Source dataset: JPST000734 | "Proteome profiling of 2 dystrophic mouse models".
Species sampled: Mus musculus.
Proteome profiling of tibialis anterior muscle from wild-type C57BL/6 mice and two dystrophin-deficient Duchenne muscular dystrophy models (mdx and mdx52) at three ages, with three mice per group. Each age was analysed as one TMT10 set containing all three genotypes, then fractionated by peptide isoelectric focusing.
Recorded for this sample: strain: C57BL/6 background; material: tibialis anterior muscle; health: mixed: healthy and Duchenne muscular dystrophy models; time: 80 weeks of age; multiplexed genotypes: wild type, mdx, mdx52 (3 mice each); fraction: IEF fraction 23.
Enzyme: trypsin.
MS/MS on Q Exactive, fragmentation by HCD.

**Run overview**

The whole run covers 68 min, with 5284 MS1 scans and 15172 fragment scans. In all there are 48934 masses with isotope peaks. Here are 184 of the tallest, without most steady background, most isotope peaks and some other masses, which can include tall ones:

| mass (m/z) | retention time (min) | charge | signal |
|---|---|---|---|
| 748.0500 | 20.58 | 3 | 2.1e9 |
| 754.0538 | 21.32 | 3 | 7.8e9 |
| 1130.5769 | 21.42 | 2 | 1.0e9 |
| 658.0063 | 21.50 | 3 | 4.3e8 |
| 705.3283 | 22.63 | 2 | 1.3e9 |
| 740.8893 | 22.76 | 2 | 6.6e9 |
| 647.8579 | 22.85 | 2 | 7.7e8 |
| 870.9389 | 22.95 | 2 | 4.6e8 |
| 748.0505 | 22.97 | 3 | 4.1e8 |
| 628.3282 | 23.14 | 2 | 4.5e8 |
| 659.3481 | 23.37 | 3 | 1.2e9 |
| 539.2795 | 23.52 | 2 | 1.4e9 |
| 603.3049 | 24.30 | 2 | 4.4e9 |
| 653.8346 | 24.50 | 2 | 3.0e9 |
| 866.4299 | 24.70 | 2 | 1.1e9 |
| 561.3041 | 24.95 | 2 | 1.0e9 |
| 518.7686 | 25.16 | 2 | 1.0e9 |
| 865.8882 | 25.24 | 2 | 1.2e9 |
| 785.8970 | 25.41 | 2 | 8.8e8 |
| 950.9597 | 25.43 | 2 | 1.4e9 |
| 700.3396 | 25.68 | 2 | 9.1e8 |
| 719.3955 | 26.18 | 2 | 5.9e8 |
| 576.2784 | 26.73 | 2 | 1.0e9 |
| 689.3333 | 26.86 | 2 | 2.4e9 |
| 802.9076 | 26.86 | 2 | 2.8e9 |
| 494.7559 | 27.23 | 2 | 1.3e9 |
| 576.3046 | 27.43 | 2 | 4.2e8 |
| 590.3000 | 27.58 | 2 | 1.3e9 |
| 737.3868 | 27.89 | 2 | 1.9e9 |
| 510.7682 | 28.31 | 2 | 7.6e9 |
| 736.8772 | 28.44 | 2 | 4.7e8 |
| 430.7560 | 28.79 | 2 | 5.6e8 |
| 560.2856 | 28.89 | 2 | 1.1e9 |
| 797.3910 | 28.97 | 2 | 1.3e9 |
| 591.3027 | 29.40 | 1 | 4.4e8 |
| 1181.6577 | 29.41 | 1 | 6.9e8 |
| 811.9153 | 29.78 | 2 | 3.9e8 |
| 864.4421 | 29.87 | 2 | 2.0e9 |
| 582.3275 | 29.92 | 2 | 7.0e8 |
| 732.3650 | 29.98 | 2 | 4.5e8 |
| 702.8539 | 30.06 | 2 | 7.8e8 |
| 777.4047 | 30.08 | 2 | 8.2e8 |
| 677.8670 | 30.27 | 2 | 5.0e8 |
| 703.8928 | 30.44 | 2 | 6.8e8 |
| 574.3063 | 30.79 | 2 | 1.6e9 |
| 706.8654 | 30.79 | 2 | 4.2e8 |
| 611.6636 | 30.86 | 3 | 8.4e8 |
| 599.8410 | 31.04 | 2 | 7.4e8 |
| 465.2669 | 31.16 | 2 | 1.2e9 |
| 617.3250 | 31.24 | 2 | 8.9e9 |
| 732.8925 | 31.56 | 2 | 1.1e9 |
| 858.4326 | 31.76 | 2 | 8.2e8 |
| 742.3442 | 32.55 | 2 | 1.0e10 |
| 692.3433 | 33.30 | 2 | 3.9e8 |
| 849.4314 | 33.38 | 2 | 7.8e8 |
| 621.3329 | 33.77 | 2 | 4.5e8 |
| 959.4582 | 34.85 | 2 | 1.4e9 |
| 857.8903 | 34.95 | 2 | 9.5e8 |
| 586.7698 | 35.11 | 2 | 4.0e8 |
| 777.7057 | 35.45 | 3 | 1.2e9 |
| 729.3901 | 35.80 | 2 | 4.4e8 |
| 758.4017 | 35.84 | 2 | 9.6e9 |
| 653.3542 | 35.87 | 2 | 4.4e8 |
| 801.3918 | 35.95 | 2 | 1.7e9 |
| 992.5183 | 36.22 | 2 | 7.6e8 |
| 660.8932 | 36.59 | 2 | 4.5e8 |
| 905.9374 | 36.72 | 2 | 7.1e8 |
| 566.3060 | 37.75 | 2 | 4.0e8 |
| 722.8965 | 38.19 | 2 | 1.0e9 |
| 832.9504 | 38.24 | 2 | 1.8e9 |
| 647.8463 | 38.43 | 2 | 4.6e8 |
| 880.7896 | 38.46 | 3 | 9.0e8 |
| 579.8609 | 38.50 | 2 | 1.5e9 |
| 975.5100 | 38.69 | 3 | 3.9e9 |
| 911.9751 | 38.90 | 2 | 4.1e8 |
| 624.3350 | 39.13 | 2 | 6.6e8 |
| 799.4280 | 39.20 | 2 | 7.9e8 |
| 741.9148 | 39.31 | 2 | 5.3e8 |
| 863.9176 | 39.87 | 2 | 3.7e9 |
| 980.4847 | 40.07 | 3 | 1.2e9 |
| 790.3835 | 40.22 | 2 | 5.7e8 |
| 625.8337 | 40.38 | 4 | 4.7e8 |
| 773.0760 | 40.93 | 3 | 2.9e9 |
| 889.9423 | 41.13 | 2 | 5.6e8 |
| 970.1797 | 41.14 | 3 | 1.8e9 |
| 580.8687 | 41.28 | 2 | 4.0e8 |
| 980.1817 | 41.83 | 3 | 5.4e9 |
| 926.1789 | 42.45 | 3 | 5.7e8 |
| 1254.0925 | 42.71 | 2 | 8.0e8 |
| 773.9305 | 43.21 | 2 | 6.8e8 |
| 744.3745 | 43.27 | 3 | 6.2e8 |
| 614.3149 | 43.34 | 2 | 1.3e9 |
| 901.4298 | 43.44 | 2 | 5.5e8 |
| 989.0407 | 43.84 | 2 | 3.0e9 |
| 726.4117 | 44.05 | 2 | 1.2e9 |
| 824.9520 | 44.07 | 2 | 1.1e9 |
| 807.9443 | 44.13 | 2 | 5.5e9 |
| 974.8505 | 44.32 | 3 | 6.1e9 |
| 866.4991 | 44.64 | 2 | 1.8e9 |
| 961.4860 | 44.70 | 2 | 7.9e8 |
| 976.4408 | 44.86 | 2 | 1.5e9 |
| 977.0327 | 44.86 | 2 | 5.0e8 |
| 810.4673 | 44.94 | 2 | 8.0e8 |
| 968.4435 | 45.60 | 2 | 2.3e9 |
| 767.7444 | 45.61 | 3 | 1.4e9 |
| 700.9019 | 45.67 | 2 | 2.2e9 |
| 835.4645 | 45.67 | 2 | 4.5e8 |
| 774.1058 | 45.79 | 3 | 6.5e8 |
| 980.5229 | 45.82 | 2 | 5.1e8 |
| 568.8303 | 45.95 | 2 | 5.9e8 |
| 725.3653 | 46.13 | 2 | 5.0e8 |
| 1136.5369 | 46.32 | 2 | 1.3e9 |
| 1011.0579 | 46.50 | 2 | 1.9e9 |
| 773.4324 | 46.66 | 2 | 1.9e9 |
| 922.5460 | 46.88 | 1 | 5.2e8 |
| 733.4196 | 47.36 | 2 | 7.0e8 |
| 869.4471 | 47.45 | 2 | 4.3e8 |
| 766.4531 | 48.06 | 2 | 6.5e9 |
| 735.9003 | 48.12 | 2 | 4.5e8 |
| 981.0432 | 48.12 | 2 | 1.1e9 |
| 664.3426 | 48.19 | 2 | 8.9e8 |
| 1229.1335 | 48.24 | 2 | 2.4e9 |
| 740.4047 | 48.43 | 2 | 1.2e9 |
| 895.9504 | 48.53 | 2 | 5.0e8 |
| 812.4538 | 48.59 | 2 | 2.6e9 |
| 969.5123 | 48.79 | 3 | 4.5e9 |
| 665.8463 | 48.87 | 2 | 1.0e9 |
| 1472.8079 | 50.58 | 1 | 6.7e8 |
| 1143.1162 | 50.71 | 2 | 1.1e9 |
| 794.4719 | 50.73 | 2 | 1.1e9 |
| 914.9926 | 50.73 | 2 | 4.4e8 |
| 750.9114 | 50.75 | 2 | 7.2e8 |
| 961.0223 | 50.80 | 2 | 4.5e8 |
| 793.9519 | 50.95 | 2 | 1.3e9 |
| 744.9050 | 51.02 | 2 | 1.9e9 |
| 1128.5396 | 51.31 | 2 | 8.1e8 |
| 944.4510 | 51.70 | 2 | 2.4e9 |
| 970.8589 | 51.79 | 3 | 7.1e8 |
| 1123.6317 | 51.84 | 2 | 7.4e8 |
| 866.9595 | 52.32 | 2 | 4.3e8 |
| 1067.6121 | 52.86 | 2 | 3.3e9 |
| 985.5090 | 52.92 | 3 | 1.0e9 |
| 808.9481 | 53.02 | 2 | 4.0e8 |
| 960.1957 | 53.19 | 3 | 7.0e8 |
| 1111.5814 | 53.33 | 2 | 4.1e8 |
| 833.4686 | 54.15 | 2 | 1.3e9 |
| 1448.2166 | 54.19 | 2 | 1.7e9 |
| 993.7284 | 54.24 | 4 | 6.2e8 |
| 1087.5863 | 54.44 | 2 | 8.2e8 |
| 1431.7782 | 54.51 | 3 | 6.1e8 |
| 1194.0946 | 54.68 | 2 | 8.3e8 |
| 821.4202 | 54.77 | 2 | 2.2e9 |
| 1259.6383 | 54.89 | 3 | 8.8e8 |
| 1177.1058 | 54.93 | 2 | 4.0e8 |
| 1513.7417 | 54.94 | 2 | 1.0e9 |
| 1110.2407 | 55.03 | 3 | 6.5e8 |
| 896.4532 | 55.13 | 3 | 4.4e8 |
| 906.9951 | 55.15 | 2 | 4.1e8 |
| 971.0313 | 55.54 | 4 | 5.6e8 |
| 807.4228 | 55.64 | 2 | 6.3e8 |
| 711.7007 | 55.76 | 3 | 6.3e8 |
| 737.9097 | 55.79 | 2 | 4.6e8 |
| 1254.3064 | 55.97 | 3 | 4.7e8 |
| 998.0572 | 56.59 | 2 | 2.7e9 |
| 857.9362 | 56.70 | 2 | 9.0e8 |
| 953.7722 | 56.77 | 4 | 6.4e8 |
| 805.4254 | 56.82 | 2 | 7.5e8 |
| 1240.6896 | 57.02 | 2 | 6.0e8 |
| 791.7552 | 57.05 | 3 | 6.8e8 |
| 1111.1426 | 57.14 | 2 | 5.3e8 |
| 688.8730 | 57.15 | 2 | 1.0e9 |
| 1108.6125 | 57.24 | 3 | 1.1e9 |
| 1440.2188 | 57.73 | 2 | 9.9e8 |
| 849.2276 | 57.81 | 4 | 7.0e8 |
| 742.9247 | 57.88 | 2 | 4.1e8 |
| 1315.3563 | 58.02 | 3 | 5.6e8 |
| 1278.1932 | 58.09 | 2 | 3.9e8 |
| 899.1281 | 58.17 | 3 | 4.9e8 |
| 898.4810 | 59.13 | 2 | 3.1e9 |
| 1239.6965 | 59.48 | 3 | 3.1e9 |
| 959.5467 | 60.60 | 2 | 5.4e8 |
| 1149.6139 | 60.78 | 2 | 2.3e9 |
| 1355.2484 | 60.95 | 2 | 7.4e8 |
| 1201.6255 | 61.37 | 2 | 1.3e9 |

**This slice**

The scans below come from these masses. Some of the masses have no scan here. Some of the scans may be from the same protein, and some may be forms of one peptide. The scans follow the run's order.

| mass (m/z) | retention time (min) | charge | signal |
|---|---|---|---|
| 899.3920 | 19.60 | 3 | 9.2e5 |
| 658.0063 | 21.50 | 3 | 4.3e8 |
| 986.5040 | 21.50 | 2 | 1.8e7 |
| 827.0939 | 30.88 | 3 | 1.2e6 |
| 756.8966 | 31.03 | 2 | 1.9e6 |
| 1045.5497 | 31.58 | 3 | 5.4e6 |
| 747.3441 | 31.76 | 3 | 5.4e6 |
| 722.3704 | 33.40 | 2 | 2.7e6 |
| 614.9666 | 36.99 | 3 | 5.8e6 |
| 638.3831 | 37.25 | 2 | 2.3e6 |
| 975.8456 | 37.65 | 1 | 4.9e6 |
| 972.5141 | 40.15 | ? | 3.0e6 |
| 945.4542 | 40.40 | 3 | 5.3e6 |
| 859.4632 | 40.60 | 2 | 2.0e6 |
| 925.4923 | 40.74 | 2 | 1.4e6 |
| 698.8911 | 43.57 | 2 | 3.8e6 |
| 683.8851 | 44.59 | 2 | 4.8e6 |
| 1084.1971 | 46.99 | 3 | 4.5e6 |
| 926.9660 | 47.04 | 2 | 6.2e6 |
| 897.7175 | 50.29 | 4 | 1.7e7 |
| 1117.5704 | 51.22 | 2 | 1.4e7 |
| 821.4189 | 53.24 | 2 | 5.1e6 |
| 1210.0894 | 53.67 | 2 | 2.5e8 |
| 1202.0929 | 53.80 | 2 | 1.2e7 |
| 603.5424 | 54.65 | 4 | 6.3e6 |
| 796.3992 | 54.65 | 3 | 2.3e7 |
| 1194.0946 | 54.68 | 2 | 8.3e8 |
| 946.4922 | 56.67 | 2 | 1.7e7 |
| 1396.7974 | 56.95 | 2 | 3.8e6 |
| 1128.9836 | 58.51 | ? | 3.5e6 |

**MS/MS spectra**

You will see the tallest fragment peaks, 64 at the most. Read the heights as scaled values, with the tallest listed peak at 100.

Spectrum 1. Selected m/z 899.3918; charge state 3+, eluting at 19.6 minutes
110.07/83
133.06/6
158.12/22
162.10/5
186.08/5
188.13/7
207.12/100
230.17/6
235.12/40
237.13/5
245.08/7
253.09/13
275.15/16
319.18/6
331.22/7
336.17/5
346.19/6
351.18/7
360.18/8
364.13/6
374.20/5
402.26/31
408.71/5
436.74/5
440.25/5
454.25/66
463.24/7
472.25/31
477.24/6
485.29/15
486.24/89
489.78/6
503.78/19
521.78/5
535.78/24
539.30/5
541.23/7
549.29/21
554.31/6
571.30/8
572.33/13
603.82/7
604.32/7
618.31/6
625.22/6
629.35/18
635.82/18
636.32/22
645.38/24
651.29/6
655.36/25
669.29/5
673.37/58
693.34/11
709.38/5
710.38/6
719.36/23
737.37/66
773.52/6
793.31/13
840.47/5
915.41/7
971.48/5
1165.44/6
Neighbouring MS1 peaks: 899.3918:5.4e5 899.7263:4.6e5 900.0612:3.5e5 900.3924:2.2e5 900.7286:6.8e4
Peaks accounted for:
110.07	Imm-H
133.06	y1
230.17	intact tag
245.08	y2-NH3
331.22	b1
336.17	internal TPH
402.26	b2
477.24	b7-H2O 2+
485.29	b3-CH4SO
486.24	b7 2+
535.78	b8 2+
541.23	internal PAENE
549.29	b3
571.30	b9 2+
572.33	b4-CH4SO
618.31	b4-H2O
635.82	b10 2+
636.32	b4
673.37	b5-CH4SO
709.38	a5
719.36	b5-H2O
737.37	b5
971.48	b7
Call: [TMT6plex]-TAM[Oxidation]STPHVAEPAENEHDEQDEN (prob. 90%)
From: Moesin (Msn, P26041)

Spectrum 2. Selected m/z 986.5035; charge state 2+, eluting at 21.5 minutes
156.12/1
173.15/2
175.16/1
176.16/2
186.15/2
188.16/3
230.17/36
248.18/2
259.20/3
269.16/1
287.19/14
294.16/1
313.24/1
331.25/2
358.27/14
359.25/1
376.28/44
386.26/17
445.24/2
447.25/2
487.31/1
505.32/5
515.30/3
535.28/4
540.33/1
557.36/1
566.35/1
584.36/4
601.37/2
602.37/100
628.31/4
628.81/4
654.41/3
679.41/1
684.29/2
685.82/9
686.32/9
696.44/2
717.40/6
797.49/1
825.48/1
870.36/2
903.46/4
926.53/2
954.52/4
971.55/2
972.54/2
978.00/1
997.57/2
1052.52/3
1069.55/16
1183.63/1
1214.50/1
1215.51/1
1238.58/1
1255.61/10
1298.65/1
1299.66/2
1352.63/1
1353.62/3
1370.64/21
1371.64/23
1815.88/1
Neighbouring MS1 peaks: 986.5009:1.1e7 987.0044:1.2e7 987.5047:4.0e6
Peaks accounted for:
230.17	intact tag
259.20	a1
287.19	b1
358.27	a2
359.25	y1-NH3
376.28	y1
386.26	b2
487.31	y2-H2O
505.32	y2
535.28	b8 2+
540.33	b4
584.36	y3-H2O
602.37	y3
628.31	b10 2+
628.81	b10 2+ isotope
679.41	b5-NH3
684.29	internal PGREED
685.82	b11 2+
686.32	b11 2+ isotope
696.44	b5
717.40	y4
797.49	a6
825.48	b6
903.46	y6
926.53	a7
954.52	b7
978.00	precursor-NH3 2+
1052.52	b8-NH3
1069.55	b8
1238.58	b10-NH3
1255.61	b10
1352.63	b11-H2O
1353.62	b11-NH3
1370.64	b11
1371.64	b11 isotope
Call: [TMT6plex]-GVPGREEDADDPEK[TMT6plex] (prob. 99%)
From: Ryanodine receptor 1 (Ryr1, E9PZQ0)

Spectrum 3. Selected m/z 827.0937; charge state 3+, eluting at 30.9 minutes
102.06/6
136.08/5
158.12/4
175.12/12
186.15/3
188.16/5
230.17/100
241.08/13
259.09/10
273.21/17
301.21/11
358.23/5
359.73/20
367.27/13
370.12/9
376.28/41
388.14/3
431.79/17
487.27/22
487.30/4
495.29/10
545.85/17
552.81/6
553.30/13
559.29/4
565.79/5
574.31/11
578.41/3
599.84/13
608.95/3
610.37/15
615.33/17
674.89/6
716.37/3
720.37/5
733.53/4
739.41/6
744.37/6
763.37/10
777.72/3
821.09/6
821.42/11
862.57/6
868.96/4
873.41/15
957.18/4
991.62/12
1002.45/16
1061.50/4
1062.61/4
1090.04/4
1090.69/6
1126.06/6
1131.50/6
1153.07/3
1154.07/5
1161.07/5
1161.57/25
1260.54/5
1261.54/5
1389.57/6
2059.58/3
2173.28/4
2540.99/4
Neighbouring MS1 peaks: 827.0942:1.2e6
Peaks accounted for:
102.06	Imm-E
230.17	intact tag
241.08	internal EE-H2O
259.09	internal EE
273.21	a1
301.21	b1
358.23	b2
367.27	y2 2+
370.12	internal EEE-H2O
376.28	y1
388.14	internal EEE
431.79	y3 2+
487.27	b3
487.30	y4-H2O 2+
545.85	y5 2+
610.37	y6 2+
615.33	b4
674.89	y7 2+
716.37	a5
733.53	y2
739.41	y8 2+
744.37	b5
821.09	precursor-H2O 3+
821.42	precursor-NH3 3+
862.57	y3
873.41	b6
991.62	y4
1002.45	b7
1090.04	y14 2+
1090.69	y5
1131.50	b8
1260.54	b9
1261.54	b9 isotope
1389.57	b10
Call: [TMT6plex]-AGEQEEEEEEVEEK[TMT6plex]K[TMT6plex] (prob. 99%)
From: Ryanodine receptor 1 (Ryr1, E9PZQ0)

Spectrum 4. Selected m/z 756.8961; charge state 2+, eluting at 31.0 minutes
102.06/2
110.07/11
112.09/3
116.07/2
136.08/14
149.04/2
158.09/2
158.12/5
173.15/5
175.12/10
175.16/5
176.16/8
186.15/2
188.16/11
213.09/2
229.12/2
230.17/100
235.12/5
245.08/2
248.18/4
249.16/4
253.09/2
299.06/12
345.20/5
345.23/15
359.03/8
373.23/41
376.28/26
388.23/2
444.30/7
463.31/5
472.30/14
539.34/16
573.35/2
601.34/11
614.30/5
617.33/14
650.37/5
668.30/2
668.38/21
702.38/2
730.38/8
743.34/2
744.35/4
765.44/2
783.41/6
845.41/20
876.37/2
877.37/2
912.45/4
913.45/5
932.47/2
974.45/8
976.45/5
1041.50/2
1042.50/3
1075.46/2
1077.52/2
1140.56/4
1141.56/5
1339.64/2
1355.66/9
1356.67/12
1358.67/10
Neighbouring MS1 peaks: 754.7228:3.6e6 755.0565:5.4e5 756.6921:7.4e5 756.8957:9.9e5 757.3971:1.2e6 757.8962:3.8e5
Peaks accounted for:
102.06	Imm-E
136.08	Imm-Y
229.12	internal VE
230.17	intact tag
245.08	internal ED
345.23	a1
373.23	b1
376.28	y1
444.30	a2
472.30	b2
539.34	y2
573.35	a3
601.34	b3
650.37	y3-H2O
668.38	y3
702.38	a4
730.38	b4
783.41	y4
845.41	b5
912.45	y5
974.45	b6
1041.50	y6
1042.50	y6 isotope
1140.56	y7
1141.56	y7 isotope
Call: [TMT6plex]-E[Methyl]VEEDEYK[TMT6plex] (prob. 90%)
From: Endoplasmin (Hsp90b1, P08113)

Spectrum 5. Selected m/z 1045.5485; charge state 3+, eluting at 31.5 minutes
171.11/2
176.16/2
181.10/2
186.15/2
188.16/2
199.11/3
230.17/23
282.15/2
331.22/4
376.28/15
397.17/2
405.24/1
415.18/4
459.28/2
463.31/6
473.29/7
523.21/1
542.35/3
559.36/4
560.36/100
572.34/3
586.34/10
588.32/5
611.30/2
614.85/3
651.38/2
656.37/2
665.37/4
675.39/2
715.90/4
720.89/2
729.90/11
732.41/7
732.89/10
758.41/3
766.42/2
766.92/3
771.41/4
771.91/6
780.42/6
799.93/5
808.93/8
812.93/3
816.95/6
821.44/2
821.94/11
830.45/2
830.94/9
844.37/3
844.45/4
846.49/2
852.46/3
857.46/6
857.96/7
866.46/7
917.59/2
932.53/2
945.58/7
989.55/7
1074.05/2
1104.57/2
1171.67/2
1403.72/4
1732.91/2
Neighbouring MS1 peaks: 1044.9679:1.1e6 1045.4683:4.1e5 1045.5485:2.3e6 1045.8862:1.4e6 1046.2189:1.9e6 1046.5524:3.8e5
Peaks accounted for:
171.11	internal LG
181.10	internal PT-H2O
199.11	internal PT
230.17	intact tag
331.22	b1
376.28	y1
415.18	internal PTTN[Deamidated]
459.28	b2
463.31	y2
473.29	b4 2+
542.35	y3-H2O
560.36	y3
586.34	b6 2+
588.32	b3
614.85	b7 2+
656.37	b8-H2O 2+
665.37	b8 2+
675.39	y4
720.89	b9-H2O 2+
729.90	b9 2+
732.41	y5
771.41	b10-H2O 2+
771.91	b10-H2O 2+ isotope
780.42	b10 2+
821.94	b11-H2O 2+
830.94	b11 2+
857.46	b12-H2O 2+
857.96	b12-H2O 2+ isotope
866.46	b12 2+
917.59	a4
932.53	y7
945.58	b4
989.55	y8
1104.57	y9
1171.67	b6
1403.72	y12
Call: [TMT6plex]-TQEK[TMT6plex]PEGTETTAPTTN[Deamidated]GSLGDPSK[TMT6plex] (prob. 98%)
From: LIM and cysteine-rich domains protein 1 (Lmcd1, Q8VEE1)

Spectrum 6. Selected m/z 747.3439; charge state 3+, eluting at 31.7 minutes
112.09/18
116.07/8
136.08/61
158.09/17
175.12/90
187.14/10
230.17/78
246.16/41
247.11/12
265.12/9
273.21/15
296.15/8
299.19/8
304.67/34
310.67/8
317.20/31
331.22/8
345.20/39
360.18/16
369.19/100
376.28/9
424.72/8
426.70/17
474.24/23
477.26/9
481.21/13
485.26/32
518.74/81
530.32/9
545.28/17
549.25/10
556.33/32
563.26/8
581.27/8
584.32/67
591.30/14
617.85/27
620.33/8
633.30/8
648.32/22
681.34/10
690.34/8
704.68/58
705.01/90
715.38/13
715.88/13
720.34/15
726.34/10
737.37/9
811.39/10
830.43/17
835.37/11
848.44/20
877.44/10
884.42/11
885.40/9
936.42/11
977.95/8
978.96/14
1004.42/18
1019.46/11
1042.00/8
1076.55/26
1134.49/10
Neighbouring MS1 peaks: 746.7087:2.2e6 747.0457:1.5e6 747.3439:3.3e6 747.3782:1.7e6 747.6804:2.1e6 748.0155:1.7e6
Peaks accounted for:
112.09	Imm-R-NH3
136.08	Imm-Y
158.09	y1-NH3
175.12	y1
230.17	intact tag
296.15	y4-NH3 2+
304.67	y4 2+
317.20	a1
331.22	y2
345.20	b1
360.18	y5-H2O 2+
369.19	y5 2+
426.70	y6 2+
477.26	y3-NH3
485.26	b3-CH4SO
549.25	b3
563.26	internal ENYR
584.32	b4-CH4SO
591.30	y4-NH3
620.33	a4
648.32	b4
720.34	y5-NH3
737.37	y5
811.39	b5
835.37	y6-NH3
848.44	b6-CH4SO
936.42	y7-NH3
1076.55	b8-CH4SO
Call: [TMT6plex]-DM[Oxidation]GVYTLDM[Oxidation]TDENYRR (prob. 99%)
From: Cell adhesion molecule CEACAM1 (Ceacam1, P31809)

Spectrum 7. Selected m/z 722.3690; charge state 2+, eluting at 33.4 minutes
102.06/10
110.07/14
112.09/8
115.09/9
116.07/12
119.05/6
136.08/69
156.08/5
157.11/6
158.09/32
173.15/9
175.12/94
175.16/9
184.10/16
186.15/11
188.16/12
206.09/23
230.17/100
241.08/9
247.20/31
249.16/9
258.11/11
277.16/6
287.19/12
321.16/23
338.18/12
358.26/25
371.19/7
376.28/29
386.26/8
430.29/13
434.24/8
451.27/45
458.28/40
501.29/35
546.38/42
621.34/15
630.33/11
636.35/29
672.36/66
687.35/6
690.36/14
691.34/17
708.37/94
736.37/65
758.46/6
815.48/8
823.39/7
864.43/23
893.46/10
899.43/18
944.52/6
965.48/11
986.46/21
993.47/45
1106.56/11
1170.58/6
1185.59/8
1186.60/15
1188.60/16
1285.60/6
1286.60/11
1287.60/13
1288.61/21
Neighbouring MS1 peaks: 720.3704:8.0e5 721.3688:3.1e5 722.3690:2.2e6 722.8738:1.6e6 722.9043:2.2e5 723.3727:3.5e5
Peaks accounted for:
102.06	Imm-E
112.09	Imm-R-NH3
136.08	Imm-Y
157.11	y1-H2O
158.09	y1-NH3
175.12	y1
230.17	intact tag
249.16	internal LY-CO
258.11	internal QE
277.16	internal LY
321.16	y2-NH3
338.18	y2
371.19	internal QEL
430.29	a1
434.24	y3-NH3
451.27	y3
458.28	b1
621.34	b2
690.36	y5-H2O
691.34	y5-NH3
708.37	y5
736.37	b3
823.39	y6
864.43	b4
965.48	a5
986.46	y7
993.47	b5
1106.56	b6
Call: [TMT6plex]-K[Succinyl]YDQELYR (prob. 90%)
From: Ryanodine receptor 1 (Ryr1, E9PZQ0)

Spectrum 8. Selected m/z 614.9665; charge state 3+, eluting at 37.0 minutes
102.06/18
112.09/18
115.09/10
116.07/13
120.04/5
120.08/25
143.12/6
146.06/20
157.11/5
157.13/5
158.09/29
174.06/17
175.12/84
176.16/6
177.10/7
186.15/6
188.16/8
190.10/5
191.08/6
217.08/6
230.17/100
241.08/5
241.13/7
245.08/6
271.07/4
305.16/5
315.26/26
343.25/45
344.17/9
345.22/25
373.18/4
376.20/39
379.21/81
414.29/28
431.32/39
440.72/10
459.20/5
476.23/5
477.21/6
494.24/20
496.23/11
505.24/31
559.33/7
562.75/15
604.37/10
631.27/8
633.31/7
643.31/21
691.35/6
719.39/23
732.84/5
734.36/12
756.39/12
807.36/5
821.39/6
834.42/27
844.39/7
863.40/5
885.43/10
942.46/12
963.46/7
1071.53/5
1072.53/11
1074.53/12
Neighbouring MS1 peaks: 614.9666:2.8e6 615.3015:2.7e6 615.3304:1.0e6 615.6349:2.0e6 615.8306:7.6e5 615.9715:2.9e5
Peaks accounted for:
102.06	Imm-E
112.09	Imm-R-NH3
120.08	Imm-F
157.11	y1-H2O
158.09	y1-NH3
175.12	y1
217.08	internal DE-CO
230.17	intact tag
245.08	internal DE
305.16	y2-NH3
315.26	a1
343.25	b1
373.18	internal TRD
376.20	y6 2+
379.21	y3
414.29	b2
440.72	y7 2+
476.23	y4-H2O
477.21	y4-NH3
494.24	y4
496.23	y8-H2O 2+
505.24	y8 2+
562.75	y9 2+
604.37	b3
633.31	y5-NH3
719.39	b4
732.84	b10 2+
734.36	y6-NH3
834.42	b5
863.40	y7-NH3
963.46	b6
Call: [TMT6plex]-IAW[Trp->Kynurenin]DDEETRDGFR (prob. 90%)
From: Propionyl-CoA carboxylase alpha chain, mitochondrial (Pcca, Q91ZA3)

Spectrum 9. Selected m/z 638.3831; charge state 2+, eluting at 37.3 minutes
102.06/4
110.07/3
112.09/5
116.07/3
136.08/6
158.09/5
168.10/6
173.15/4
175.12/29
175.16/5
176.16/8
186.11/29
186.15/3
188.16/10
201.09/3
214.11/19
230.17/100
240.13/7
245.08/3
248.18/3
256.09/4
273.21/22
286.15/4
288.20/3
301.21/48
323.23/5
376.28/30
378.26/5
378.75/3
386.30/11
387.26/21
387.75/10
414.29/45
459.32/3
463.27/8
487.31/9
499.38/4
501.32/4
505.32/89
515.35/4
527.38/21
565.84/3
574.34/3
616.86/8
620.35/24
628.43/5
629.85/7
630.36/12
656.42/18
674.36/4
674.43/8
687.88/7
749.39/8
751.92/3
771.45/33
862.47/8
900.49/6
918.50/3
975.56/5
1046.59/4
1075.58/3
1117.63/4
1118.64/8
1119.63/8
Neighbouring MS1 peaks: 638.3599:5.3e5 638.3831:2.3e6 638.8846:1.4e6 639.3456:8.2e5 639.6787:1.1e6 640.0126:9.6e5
Peaks accounted for:
102.06	Imm-E
230.17	intact tag
245.08	internal EN[Deamidated]
273.21	a1
301.21	b1
376.28	y1
386.30	a2
414.29	b2
487.31	y2-H2O
499.38	a3
505.32	y2
527.38	b3
620.35	y3
628.43	a4
656.42	b4
749.39	y4
771.45	b5
862.47	y5
900.49	b6
975.56	y6
Call: [TMT6plex]-ALLEN[Deamidated]EK[TMT6plex] (prob. 99%)
From: Moesin (Msn, P26041)

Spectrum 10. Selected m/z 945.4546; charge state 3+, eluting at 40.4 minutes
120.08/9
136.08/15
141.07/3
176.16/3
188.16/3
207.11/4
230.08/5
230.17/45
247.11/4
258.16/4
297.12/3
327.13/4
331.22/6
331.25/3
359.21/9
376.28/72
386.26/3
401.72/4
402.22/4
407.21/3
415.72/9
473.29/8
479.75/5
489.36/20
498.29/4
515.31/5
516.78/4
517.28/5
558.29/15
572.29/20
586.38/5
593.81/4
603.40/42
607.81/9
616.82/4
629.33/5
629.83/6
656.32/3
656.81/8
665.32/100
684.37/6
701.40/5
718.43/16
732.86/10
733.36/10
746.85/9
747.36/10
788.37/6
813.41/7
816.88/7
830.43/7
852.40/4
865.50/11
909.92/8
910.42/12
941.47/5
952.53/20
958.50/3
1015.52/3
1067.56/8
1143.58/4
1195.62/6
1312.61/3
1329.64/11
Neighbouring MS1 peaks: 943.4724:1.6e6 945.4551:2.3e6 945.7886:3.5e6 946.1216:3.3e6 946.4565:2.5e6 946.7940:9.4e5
Peaks accounted for:
120.08	Imm-F
136.08	Imm-Y
230.17	intact tag
258.16	b2 2+
331.22	a1
359.21	b1
376.28	y1
407.21	b4-NH3 2+
415.72	b4 2+
479.75	b5 2+
489.36	y2
498.29	b2-NH3
515.31	b2
572.29	b7 2+
586.38	y3-NH3
603.40	y3
607.81	b8 2+
656.32	b9-H2O 2+
656.81	b9-NH3 2+
665.32	b9 2+
684.37	b3-NH3
701.40	b3
718.43	y4
746.85	b10 2+
747.36	b10 2+ isotope
813.41	b4-NH3
830.43	b4
865.50	y5
910.42	y14 2+
941.47	b5-NH3
952.53	y6
958.50	b5
1015.52	b6
1067.56	y7
1143.58	b7
1195.62	y9
1312.61	b9-NH3
1329.64	b9
Call: [TMT6plex]-ERWEQGQADYM[Oxidation]GADSFDNIK[TMT6plex] (prob. 99%)
From: Glycogenin-1 (Gyg1, Q9R062)

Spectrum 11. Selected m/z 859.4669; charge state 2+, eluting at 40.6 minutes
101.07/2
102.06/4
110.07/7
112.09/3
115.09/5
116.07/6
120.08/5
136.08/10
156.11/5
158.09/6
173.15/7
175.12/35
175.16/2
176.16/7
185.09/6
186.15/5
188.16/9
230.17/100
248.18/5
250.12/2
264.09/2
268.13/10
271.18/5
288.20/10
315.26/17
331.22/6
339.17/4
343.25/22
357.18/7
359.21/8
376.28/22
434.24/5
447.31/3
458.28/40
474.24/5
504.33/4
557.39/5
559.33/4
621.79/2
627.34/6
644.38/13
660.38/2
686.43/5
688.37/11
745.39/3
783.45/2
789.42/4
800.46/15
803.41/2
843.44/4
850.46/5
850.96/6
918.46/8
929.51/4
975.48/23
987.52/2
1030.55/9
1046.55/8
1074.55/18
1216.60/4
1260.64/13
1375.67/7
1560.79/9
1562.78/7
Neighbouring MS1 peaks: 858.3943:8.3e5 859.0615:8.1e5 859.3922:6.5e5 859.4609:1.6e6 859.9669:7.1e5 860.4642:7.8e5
Peaks accounted for:
102.06	Imm-E
112.09	Imm-R-NH3
158.09	y1-NH3
175.12	y1
185.09	internal PS
230.17	intact tag
271.18	y2-NH3
288.20	y2
315.26	a1
343.25	b1
357.18	internal PSTA
458.28	b2
559.33	b3
627.34	y6-NH3
644.38	y6
660.38	a4
688.37	b4
789.42	b5
800.46	y8
850.46	precursor-H2O 2+
850.96	precursor-NH3 2+
918.46	b6
929.51	y9
975.48	b7
1030.55	y10
1046.55	a8
1074.55	b8
1260.64	y12
1375.67	y13
Call: [TMT6plex]-LDTETEGVPSTAIR (prob. 99%)
From: Cyclin-dependent kinase 2 (Cdk2, P97377)

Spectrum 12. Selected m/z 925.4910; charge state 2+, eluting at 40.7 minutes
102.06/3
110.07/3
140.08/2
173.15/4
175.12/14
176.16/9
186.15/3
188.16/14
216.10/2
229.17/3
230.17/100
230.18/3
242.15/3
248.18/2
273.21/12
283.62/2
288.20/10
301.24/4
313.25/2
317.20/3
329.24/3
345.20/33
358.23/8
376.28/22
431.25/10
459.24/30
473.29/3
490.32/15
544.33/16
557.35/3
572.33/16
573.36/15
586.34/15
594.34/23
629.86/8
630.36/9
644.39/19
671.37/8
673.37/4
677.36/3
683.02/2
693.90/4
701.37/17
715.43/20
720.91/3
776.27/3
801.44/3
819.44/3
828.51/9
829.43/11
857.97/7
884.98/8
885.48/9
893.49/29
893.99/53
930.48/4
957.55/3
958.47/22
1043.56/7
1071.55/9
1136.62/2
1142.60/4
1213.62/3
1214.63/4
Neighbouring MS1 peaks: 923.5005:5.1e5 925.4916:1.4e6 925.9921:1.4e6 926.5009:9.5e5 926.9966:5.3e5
Peaks accounted for:
102.06	Imm-E
230.17	intact tag
317.20	a1
345.20	b1
376.28	y1
431.25	a2
459.24	b2
473.29	y2-NH3
490.32	y2
544.33	a3
572.33	b3
573.36	y3-CH4SO
644.39	y4-CH4SO
673.37	a4
701.37	b4
715.43	y5-CH4SO
801.44	a5
828.51	y6-CH4SO
829.43	b5
893.49	precursor-CH4SO 2+
893.99	precursor-CH4SO 2+ isotope
930.48	a6
957.55	y7-CH4SO
958.47	b6
1043.56	a7
1071.55	b7
1142.60	b8
1213.62	b9
1214.63	b9 isotope
Call: [TMT6plex]-DNLEQEIAAM[Oxidation]NK[TMT6plex] (prob. 99%)
From: Mitofusin-2 (Mfn2, Q80U63)

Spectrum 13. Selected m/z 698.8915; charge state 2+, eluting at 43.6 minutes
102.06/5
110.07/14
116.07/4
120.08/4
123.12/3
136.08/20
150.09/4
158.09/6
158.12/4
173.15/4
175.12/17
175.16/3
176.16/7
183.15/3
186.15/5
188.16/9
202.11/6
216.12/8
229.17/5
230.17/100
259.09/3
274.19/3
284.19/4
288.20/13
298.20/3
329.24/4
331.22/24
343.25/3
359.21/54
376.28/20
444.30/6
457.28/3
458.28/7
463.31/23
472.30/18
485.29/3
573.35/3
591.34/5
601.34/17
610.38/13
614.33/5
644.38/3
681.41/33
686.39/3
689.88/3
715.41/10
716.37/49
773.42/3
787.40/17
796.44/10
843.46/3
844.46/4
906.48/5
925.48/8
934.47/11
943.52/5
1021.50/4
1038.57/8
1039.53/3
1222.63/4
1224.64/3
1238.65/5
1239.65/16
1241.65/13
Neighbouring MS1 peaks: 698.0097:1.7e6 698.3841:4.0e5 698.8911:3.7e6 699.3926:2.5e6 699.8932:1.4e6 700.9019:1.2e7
Peaks accounted for:
102.06	Imm-E
120.08	Imm-F
230.17	intact tag
331.22	a1
359.21	b1
376.28	y1
444.30	a2
463.31	y2
472.30	b2
573.35	a3
601.34	b3
610.38	y3
681.41	y4
689.88	precursor-H2O 2+
716.37	b4
787.40	b5
796.44	y5
906.48	a6
925.48	y6
934.47	b6
1021.50	b7
1038.57	y7
Call: [TMT6plex]-ELEDAFSK[TMT6plex] (prob. 99%)
From: E3 ubiquitin-protein ligase RNF146 (Rnf146, Q9CZW6)

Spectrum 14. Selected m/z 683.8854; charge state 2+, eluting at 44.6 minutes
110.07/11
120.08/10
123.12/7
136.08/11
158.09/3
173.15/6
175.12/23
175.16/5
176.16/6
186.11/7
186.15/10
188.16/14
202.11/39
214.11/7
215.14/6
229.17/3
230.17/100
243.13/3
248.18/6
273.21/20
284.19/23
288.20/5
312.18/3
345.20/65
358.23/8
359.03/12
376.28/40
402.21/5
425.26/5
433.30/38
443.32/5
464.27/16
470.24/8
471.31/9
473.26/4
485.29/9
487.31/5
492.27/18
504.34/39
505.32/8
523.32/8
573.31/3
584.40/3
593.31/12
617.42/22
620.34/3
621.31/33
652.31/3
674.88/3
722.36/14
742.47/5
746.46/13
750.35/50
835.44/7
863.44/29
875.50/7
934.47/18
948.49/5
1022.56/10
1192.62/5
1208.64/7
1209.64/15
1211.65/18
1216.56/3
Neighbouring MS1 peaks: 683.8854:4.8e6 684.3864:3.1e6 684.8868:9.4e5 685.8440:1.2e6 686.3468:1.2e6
Peaks accounted for:
120.08	Imm-F
215.14	internal EL-CO
230.17	intact tag
243.13	internal EL
345.20	b1
376.28	y1
433.30	y2
464.27	a2
487.31	y3-NH3
492.27	b2
504.34	y3
593.31	a3
617.42	y4
621.31	b3
674.88	precursor-H2O 2+
722.36	a4
746.46	y5
750.35	b4
835.44	a5
863.44	b5
875.50	y6
934.47	b6
1022.56	y7
Call: [TMT6plex]-DFEELAGK[TMT6plex] (prob. 99%)
From: tRNA (guanine(6)-N(2))-methyltransferase THUMP3 (Thumpd3, P97770)

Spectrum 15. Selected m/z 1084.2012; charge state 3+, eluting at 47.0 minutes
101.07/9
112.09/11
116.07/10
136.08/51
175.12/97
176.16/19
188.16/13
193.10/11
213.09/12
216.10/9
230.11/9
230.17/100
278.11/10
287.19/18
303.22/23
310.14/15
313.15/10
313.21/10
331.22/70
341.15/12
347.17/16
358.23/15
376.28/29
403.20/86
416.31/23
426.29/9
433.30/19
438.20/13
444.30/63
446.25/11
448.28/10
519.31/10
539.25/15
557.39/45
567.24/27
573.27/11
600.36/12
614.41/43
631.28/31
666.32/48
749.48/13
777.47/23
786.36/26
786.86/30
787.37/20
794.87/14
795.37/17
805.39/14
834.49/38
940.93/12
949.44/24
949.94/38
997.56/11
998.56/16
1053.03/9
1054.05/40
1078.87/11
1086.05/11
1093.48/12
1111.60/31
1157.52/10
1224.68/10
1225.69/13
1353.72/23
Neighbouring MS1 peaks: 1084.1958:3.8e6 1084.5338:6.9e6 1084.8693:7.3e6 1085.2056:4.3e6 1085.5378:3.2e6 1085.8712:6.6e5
Peaks accounted for:
101.07	Imm-Q
112.09	Imm-R-NH3
136.08	Imm-Y
175.12	y1
213.09	internal PD
216.10	internal SQ
230.17	intact tag
278.11	internal YN
303.22	a1
310.14	internal PPD
313.15	internal PSQ
331.22	b1
341.15	internal PDQ
347.17	y3
403.20	y7 2+
416.31	a2
426.29	b2-H2O
438.20	internal PPDQ
444.30	b2
557.39	b3
567.24	internal PPDQE
573.27	y5-NH3
614.41	b4
666.32	y12 2+
749.48	a5
777.47	b5
786.36	y14-NH3 2+
786.86	y14-NH3 2+ isotope
794.87	y14 2+
795.37	y14 2+ isotope
805.39	y7
834.49	b6
940.93	y17-NH3 2+
949.44	y17 2+
949.94	y17 2+ isotope
997.56	b7
1111.60	b8
1224.68	b9
1225.69	b9 isotope
1353.72	b10
Call: [TMT6plex]-TLLGYGYNIEPPDQEPSQVDSQSRGDR (prob. 99%)
From: Ryanodine receptor 1 (Ryr1, E9PZQ0)

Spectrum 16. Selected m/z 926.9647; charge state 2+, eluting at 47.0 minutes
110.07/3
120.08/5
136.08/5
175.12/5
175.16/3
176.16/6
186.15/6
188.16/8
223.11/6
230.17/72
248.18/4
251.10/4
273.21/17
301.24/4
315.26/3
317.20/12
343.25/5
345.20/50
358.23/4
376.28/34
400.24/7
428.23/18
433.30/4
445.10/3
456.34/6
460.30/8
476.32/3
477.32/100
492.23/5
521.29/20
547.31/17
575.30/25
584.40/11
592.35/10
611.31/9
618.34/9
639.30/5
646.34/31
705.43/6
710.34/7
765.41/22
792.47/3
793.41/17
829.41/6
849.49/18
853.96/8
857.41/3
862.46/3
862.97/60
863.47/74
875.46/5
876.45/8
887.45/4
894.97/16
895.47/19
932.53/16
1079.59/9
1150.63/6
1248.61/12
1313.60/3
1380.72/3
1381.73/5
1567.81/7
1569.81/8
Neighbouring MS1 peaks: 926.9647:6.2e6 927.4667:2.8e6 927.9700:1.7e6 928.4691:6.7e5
Peaks accounted for:
120.08	Imm-F
230.17	intact tag
317.20	a1
345.20	b1
376.28	y1
428.23	b2-CH4SO
460.30	y2-NH3
477.32	y2
492.23	b2
575.30	b3-CH4SO
592.35	y3
611.31	a3
639.30	b3
646.34	b4-CH4SO
705.43	y4
710.34	b4
792.47	y5
793.41	b5-CH4SO
829.41	a5
849.49	y6
857.41	b5
894.97	precursor-CH4SO 2+
895.47	precursor-CH4SO 2+ isotope
932.53	y7-CH4SO
1079.59	y8-CH4SO
1150.63	y9-CH4SO
Call: [TMT6plex]-DM[Oxidation]FAFM[Oxidation]GSLDTK[TMT6plex] (prob. 99%)
From: BRISC and BRCA1-A complex member 1 (Babam1, Q3UI43)

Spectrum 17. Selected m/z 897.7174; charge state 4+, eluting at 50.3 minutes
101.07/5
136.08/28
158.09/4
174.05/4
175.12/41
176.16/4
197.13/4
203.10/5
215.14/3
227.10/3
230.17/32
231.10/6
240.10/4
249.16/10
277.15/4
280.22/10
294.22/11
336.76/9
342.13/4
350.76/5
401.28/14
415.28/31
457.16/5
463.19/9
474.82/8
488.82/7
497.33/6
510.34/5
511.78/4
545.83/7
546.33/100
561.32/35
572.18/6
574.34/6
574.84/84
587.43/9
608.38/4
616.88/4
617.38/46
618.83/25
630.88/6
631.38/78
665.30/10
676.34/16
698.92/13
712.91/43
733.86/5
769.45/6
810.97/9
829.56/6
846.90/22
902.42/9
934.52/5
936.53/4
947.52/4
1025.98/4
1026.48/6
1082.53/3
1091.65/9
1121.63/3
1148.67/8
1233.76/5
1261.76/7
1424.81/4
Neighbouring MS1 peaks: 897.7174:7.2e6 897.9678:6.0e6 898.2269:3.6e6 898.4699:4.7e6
Peaks accounted for:
101.07	Imm-Q
136.08	Imm-Y
158.09	y1-NH3
175.12	y1
197.13	internal IT-H2O
203.10	internal TE-CO
215.14	internal IT
227.10	internal PE
230.17	intact tag
231.10	internal TE
249.16	internal LY-CO
277.15	internal LY
294.22	b1 2+
342.13	internal PED
350.76	b2 2+
415.28	b3 2+
457.16	internal PEDD
463.19	y3-NH3
488.82	b4 2+
511.78	y6 2+
546.33	b5 2+
561.32	y7 2+
572.18	internal PEDDD
574.84	b6 2+
587.43	b1
618.83	y8 2+
631.38	b7 2+
665.30	y5
676.34	y9 2+
712.91	b8 2+
733.86	y10 2+
769.45	b9 2+
810.97	b10-H2O 2+
829.56	b3
846.90	y12 2+
902.42	y13-NH3 2+
1025.98	y15 2+
1026.48	y15 2+ isotope
1082.53	y16 2+
1091.65	b5
1121.63	y7
1148.67	b6
1233.76	a7
1261.76	b7
1424.81	b8
Call: [TMT6plex]-K[TMT6plex]LEFDGLYITEQPEDDDVK[TMT6plex]GQW[Trp->Kynurenin]DR (prob. 85%)
From: Ryanodine receptor 1 (Ryr1, E9PZQ0)

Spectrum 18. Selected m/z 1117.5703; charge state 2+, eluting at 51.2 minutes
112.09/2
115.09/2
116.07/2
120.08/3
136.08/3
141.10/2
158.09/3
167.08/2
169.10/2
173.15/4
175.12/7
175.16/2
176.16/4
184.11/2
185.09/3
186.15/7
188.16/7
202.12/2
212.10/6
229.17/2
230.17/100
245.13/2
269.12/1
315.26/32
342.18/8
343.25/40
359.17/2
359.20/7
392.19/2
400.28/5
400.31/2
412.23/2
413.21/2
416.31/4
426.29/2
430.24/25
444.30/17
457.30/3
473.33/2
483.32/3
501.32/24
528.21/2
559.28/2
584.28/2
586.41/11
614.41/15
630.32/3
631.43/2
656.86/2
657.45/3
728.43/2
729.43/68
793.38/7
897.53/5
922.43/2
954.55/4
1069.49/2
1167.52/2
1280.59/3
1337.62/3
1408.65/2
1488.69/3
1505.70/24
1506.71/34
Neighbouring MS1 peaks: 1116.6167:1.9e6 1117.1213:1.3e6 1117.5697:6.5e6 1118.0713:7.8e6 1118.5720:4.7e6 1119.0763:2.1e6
Peaks accounted for:
112.09	Imm-R-NH3
120.08	Imm-F
136.08	Imm-Y
141.10	internal PA-CO
158.09	y1-NH3
167.08	internal PS-H2O
169.10	internal PA
175.12	y1
184.11	internal PN-CO
185.09	internal PS
212.10	internal PN
230.17	intact tag
245.13	y2-NH3
269.12	internal GPN
315.26	a1
342.18	y3-NH3
343.25	b1
359.17	internal PNF
359.20	y3
412.23	y4-H2O
413.21	y4-NH3
416.31	a2
426.29	b2-H2O
430.24	y4
444.30	b2
473.33	a3
483.32	b3-H2O
501.32	b3
559.28	y5
584.28	internal PAGPNF
586.41	a4
614.41	b4
630.32	y6
729.43	b5
793.38	y7
897.53	b7
922.43	y8
954.55	b8
1069.49	y9
1280.59	y11
1337.62	y12
1408.65	y13
1488.69	y14-NH3
1505.70	y14
1506.71	y14 isotope
Call: [TMT6plex]-ITGLDPAGPNFEYAEAPSR (prob. 99%)
From: Lipoprotein lipase (Lpl, P11152)

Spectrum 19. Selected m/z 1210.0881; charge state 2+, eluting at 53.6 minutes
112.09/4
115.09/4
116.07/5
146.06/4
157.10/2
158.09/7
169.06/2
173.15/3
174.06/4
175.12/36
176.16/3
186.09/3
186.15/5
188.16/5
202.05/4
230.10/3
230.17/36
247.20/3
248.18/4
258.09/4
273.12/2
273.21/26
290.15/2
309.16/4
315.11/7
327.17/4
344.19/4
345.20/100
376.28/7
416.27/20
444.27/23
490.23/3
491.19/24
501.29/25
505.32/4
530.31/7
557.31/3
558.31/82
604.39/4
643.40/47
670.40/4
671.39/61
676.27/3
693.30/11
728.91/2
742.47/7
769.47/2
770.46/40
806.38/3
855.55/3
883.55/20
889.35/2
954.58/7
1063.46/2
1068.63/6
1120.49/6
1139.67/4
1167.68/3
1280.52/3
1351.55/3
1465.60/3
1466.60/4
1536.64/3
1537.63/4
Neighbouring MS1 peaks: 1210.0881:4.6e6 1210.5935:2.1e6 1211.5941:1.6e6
Peaks accounted for:
112.09	Imm-R-NH3
157.10	internal VG
158.09	y1-NH3
175.12	y1
186.09	internal AN
230.10	internal PC[Carbamidomethyl]-CO
230.17	intact tag
258.09	internal PC[Carbamidomethyl]
273.12	y2-NH3
290.15	y2
315.11	internal C[Carbamidomethyl]GP
345.20	b1
416.27	a2
444.27	b2
491.19	y3-NH3
501.29	b3
530.31	a4
558.31	b4
643.40	a5
671.39	b5
693.30	y5
742.47	a6
770.46	b6
806.38	y6
855.55	a7
883.55	b7
954.58	b8
1063.46	y8
1068.63	b9
1120.49	y9
1139.67	b10
1280.52	y10
1351.55	y11
1465.60	y12
1466.60	y12 isotope
1536.64	y13
1537.63	y13 isotope
Call: [TMT6plex]-DVGGIVLANAC[Carbamidomethyl]GPC[Carbamidomethyl]IGQW[Dioxidation]DR (prob. 90%)
From: Aconitate hydratase, mitochondrial (Aco2, Q99KI0)

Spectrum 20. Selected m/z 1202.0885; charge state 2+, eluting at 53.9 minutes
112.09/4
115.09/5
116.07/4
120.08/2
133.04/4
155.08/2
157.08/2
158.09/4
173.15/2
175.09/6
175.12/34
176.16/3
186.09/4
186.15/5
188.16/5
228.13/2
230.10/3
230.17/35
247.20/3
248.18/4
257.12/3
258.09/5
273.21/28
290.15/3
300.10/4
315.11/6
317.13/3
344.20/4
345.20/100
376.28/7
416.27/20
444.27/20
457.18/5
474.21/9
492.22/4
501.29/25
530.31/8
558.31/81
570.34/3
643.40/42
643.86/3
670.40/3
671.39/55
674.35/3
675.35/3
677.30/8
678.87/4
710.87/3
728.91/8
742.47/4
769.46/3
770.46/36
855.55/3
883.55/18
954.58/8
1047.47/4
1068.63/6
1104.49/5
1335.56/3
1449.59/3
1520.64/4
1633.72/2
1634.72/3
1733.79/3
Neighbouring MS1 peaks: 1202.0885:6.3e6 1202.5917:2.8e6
Relative to scan 19, this peptide measures about 16.00 Da lighter. Shared peaks include scan 19's b4, b5, b6, b7, b8, b9, y1 and y2. Moved by the same mass: that scan's y5 to 677.30, y8 to 1047.47, y9 to 1104.49, y11 to 1335.56, y12 to 1449.59.
Peaks accounted for:
112.09	Imm-R-NH3
133.04	Imm-C(cam)
155.08	internal GP
158.09	y1-NH3
175.12	y1
186.09	internal AN
228.13	internal GGI
230.10	internal PC[Carbamidomethyl]-CO
230.17	intact tag
257.12	internal ANA
258.09	internal PC[Carbamidomethyl]
290.15	y2
315.11	internal C[Carbamidomethyl]GP
345.20	b1
416.27	a2
444.27	b2
474.21	y3-H2O
492.22	y3
501.29	b3
530.31	a4
558.31	b4
643.40	a5
671.39	b5
677.30	y5
742.47	a6
770.46	b6
855.55	a7
883.55	b7
954.58	b8
1047.47	y8
1068.63	b9
1104.49	y9
1335.56	y11
1449.59	y12
1520.64	y13
1633.72	y14
1634.72	y14 isotope
Call: [TMT6plex]-DVGGIVLANAC[Carbamidomethyl]GPC[Carbamidomethyl]IGQW[Oxidation]DR (prob. 90%)
From: Aconitate hydratase, mitochondrial (Aco2, Q99KI0)

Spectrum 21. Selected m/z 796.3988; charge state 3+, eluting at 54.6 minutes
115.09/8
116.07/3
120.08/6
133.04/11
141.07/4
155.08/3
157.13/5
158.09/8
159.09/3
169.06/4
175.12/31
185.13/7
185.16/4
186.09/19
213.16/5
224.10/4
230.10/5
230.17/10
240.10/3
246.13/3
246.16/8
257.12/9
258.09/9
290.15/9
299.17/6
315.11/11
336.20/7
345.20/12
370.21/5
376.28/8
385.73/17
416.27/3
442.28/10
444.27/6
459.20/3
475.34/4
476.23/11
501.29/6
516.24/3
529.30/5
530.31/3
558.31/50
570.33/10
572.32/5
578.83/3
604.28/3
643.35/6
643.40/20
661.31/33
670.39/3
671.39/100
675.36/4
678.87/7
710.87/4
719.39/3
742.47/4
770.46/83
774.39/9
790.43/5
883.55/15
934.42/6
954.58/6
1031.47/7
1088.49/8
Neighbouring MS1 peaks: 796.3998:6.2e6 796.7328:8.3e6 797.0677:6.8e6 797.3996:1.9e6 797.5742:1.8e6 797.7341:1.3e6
Relative to scan 20, the neutral mass is about 15.99 Da lighter. Shared peaks include scan 20's b3, b4, b5, b6, b7, b8, y1 and y2. Shifted by that mass: scan 20's y3 to 476.23, y5 to 661.31, y8 to 1031.47, y9 to 1088.49.
Peaks accounted for:
133.04	Imm-C(cam)
155.08	internal GP
157.13	internal LA-CO
158.09	y1-NH3
159.09	Imm-W
175.12	y1
185.13	internal LA
185.16	internal IV-CO
186.09	internal AN
213.16	internal IV
230.10	internal PC[Carbamidomethyl]-CO
230.17	intact tag
257.12	internal ANA
258.09	internal PC[Carbamidomethyl]
290.15	y2
299.17	internal LAN
315.11	internal C[Carbamidomethyl]GP
345.20	b1
370.21	internal LANA
416.27	a2
444.27	b2
459.20	y3-NH3
476.23	y3
501.29	b3
516.24	y8 2+
530.31	a4
558.31	b4
604.28	y4
643.40	a5
661.31	y5
671.39	b5
742.47	a6
770.46	b6
774.39	y6
883.55	b7
934.42	y7
954.58	b8
1031.47	y8
1088.49	y9
Call: [TMT6plex]-DVGGIVLANAC[Carbamidomethyl]GPC[Carbamidomethyl]IGQWDR (prob. 99%)
From: Aconitate hydratase, mitochondrial (Aco2, Q99KI0)

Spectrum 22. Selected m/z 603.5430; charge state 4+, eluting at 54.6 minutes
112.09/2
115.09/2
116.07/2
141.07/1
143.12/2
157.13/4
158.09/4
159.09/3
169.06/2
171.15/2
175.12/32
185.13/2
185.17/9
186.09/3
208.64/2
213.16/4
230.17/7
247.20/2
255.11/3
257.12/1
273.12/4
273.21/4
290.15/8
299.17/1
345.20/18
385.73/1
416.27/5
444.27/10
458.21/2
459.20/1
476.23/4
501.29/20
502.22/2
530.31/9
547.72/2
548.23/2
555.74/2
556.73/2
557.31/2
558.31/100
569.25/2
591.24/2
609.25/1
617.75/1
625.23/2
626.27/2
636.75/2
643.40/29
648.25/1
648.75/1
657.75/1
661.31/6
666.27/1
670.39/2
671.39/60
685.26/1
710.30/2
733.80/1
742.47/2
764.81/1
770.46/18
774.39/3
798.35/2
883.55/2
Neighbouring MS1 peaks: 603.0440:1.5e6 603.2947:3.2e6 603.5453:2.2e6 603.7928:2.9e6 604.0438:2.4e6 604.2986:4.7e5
Peaks accounted for: nothing assigned
Call: no reliable match

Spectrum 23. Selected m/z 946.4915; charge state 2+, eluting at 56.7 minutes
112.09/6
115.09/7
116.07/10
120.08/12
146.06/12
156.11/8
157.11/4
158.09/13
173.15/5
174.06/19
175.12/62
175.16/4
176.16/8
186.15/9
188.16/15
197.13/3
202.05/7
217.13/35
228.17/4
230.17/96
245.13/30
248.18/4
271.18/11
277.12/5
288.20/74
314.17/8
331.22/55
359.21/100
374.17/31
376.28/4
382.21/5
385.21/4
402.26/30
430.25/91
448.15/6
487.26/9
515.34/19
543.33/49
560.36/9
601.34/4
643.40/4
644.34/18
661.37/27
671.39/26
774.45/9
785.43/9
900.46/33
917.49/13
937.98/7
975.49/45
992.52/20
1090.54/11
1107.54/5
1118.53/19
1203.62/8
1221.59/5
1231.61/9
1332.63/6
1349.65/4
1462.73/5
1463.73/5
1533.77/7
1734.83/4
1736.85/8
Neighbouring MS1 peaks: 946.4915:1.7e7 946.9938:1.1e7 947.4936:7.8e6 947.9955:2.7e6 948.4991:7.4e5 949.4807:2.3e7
Peaks accounted for:
112.09	Imm-R-NH3
120.08	Imm-F
157.11	y1-H2O
158.09	y1-NH3
175.12	y1
217.13	internal PF-CO
230.17	intact tag
245.13	internal PF
271.18	y2-NH3
277.12	internal FE
288.20	y2
331.22	a1
359.21	b1
374.17	internal PFE
402.26	a2
430.25	b2
448.15	internal NDW[Dioxidation]
487.26	internal LPFE
515.34	a3
543.33	b3
643.40	a4
644.34	y5-NH3
661.37	y5
671.39	b4
774.45	y6
785.43	b5
900.46	b6
937.98	precursor-NH3 2+
975.49	y7-NH3
992.52	y7
1090.54	a7
1107.54	y8
1118.53	b7
1203.62	a8
1221.59	y9
1231.61	b8
1332.63	y10-NH3
1349.65	y10
1462.73	y11
1463.73	y11 isotope
1533.77	y12
Call: [TMT6plex]-EALQNDW[Dioxidation]LPFELR (prob. 90%)
From: UBX domain-containing protein 6 (Ubxn6, Q99PL6)

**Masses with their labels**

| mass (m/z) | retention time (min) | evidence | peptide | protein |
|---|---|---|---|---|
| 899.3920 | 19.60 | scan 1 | [TMT6plex]-TAM[Oxidation]STPHVAEPAENEHDEQDEN | Msn |
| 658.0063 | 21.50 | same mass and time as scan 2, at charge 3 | [TMT6plex]-GVPGREEDADDPEK[TMT6plex] | Ryr1 |
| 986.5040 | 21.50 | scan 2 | [TMT6plex]-GVPGREEDADDPEK[TMT6plex] | Ryr1 |
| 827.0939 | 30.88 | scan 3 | [TMT6plex]-AGEQEEEEEEVEEK[TMT6plex]K[TMT6plex] | Ryr1 |
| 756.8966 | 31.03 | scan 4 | [TMT6plex]-E[Methyl]VEEDEYK[TMT6plex] | Hsp90b1 |
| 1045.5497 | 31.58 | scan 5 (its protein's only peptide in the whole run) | [TMT6plex]-TQEK[TMT6plex]PEGTETTAPTTN[Deamidated]GSLGDPSK[TMT6plex] | Lmcd1 (rests on one peptide) |
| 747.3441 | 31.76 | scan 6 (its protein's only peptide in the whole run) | [TMT6plex]-DM[Oxidation]GVYTLDM[Oxidation]TDENYRR | Ceacam1 (rests on one peptide) |
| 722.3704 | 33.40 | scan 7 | [TMT6plex]-K[Succinyl]YDQELYR | Ryr1 |
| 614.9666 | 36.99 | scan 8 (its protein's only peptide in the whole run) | [TMT6plex]-IAW[Trp->Kynurenin]DDEETRDGFR | Pcca (rests on one peptide) |
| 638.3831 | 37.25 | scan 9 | [TMT6plex]-ALLEN[Deamidated]EK[TMT6plex] | Msn |
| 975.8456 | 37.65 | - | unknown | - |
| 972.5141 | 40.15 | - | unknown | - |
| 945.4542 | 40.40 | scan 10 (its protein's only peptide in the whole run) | [TMT6plex]-ERWEQGQADYM[Oxidation]GADSFDNIK[TMT6plex] | Gyg1 (rests on one peptide) |
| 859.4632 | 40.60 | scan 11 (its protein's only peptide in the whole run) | [TMT6plex]-LDTETEGVPSTAIR | Cdk2 (rests on one peptide) |
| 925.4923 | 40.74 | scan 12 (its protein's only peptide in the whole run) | [TMT6plex]-DNLEQEIAAM[Oxidation]NK[TMT6plex] | Mfn2 (rests on one peptide) |
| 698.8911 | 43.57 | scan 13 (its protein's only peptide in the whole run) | [TMT6plex]-ELEDAFSK[TMT6plex] | Rnf146 (rests on one peptide) |
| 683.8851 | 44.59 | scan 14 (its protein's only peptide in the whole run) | [TMT6plex]-DFEELAGK[TMT6plex] | Thumpd3 (rests on one peptide) |
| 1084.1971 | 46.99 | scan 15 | [TMT6plex]-TLLGYGYNIEPPDQEPSQVDSQSRGDR | Ryr1 |
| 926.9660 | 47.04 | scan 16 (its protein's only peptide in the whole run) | [TMT6plex]-DM[Oxidation]FAFM[Oxidation]GSLDTK[TMT6plex] | Babam1 (rests on one peptide) |
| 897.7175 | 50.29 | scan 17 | [TMT6plex]-K[TMT6plex]LEFDGLYITEQPEDDDVK[TMT6plex]GQW[Trp->Kynurenin]DR | Ryr1 |
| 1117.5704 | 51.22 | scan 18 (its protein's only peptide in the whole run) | [TMT6plex]-ITGLDPAGPNFEYAEAPSR | Lpl (rests on one peptide) |
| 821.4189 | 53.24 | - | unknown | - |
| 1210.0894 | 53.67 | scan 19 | [TMT6plex]-DVGGIVLANAC[Carbamidomethyl]GPC[Carbamidomethyl]IGQW[Dioxidation]DR | Aco2 |
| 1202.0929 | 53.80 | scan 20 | [TMT6plex]-DVGGIVLANAC[Carbamidomethyl]GPC[Carbamidomethyl]IGQW[Oxidation]DR | Aco2 |
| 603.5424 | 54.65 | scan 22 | unknown | - |
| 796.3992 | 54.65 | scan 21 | [TMT6plex]-DVGGIVLANAC[Carbamidomethyl]GPC[Carbamidomethyl]IGQWDR | Aco2 |
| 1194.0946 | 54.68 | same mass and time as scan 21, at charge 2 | [TMT6plex]-DVGGIVLANAC[Carbamidomethyl]GPC[Carbamidomethyl]IGQWDR | Aco2 |
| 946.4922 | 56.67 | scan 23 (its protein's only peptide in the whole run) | [TMT6plex]-EALQNDW[Dioxidation]LPFELR | Ubxn6 (rests on one peptide) |
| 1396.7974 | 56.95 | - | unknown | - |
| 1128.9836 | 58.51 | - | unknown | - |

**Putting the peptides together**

- Scans 1 and 9: 2 peptides of Moesin (Msn, P26041). These scans cover residues 321-327 and 465-486 of its 577 residues.
- Scans 2, 3, 7, 15 and 17: 5 peptides of Ryanodine receptor 1 (Ryr1, E9PZQ0). These scans cover residues 1046-1072, 2691-2698, 3579-3592, 3681-3695 and 4678-4701 of its 5035 residues.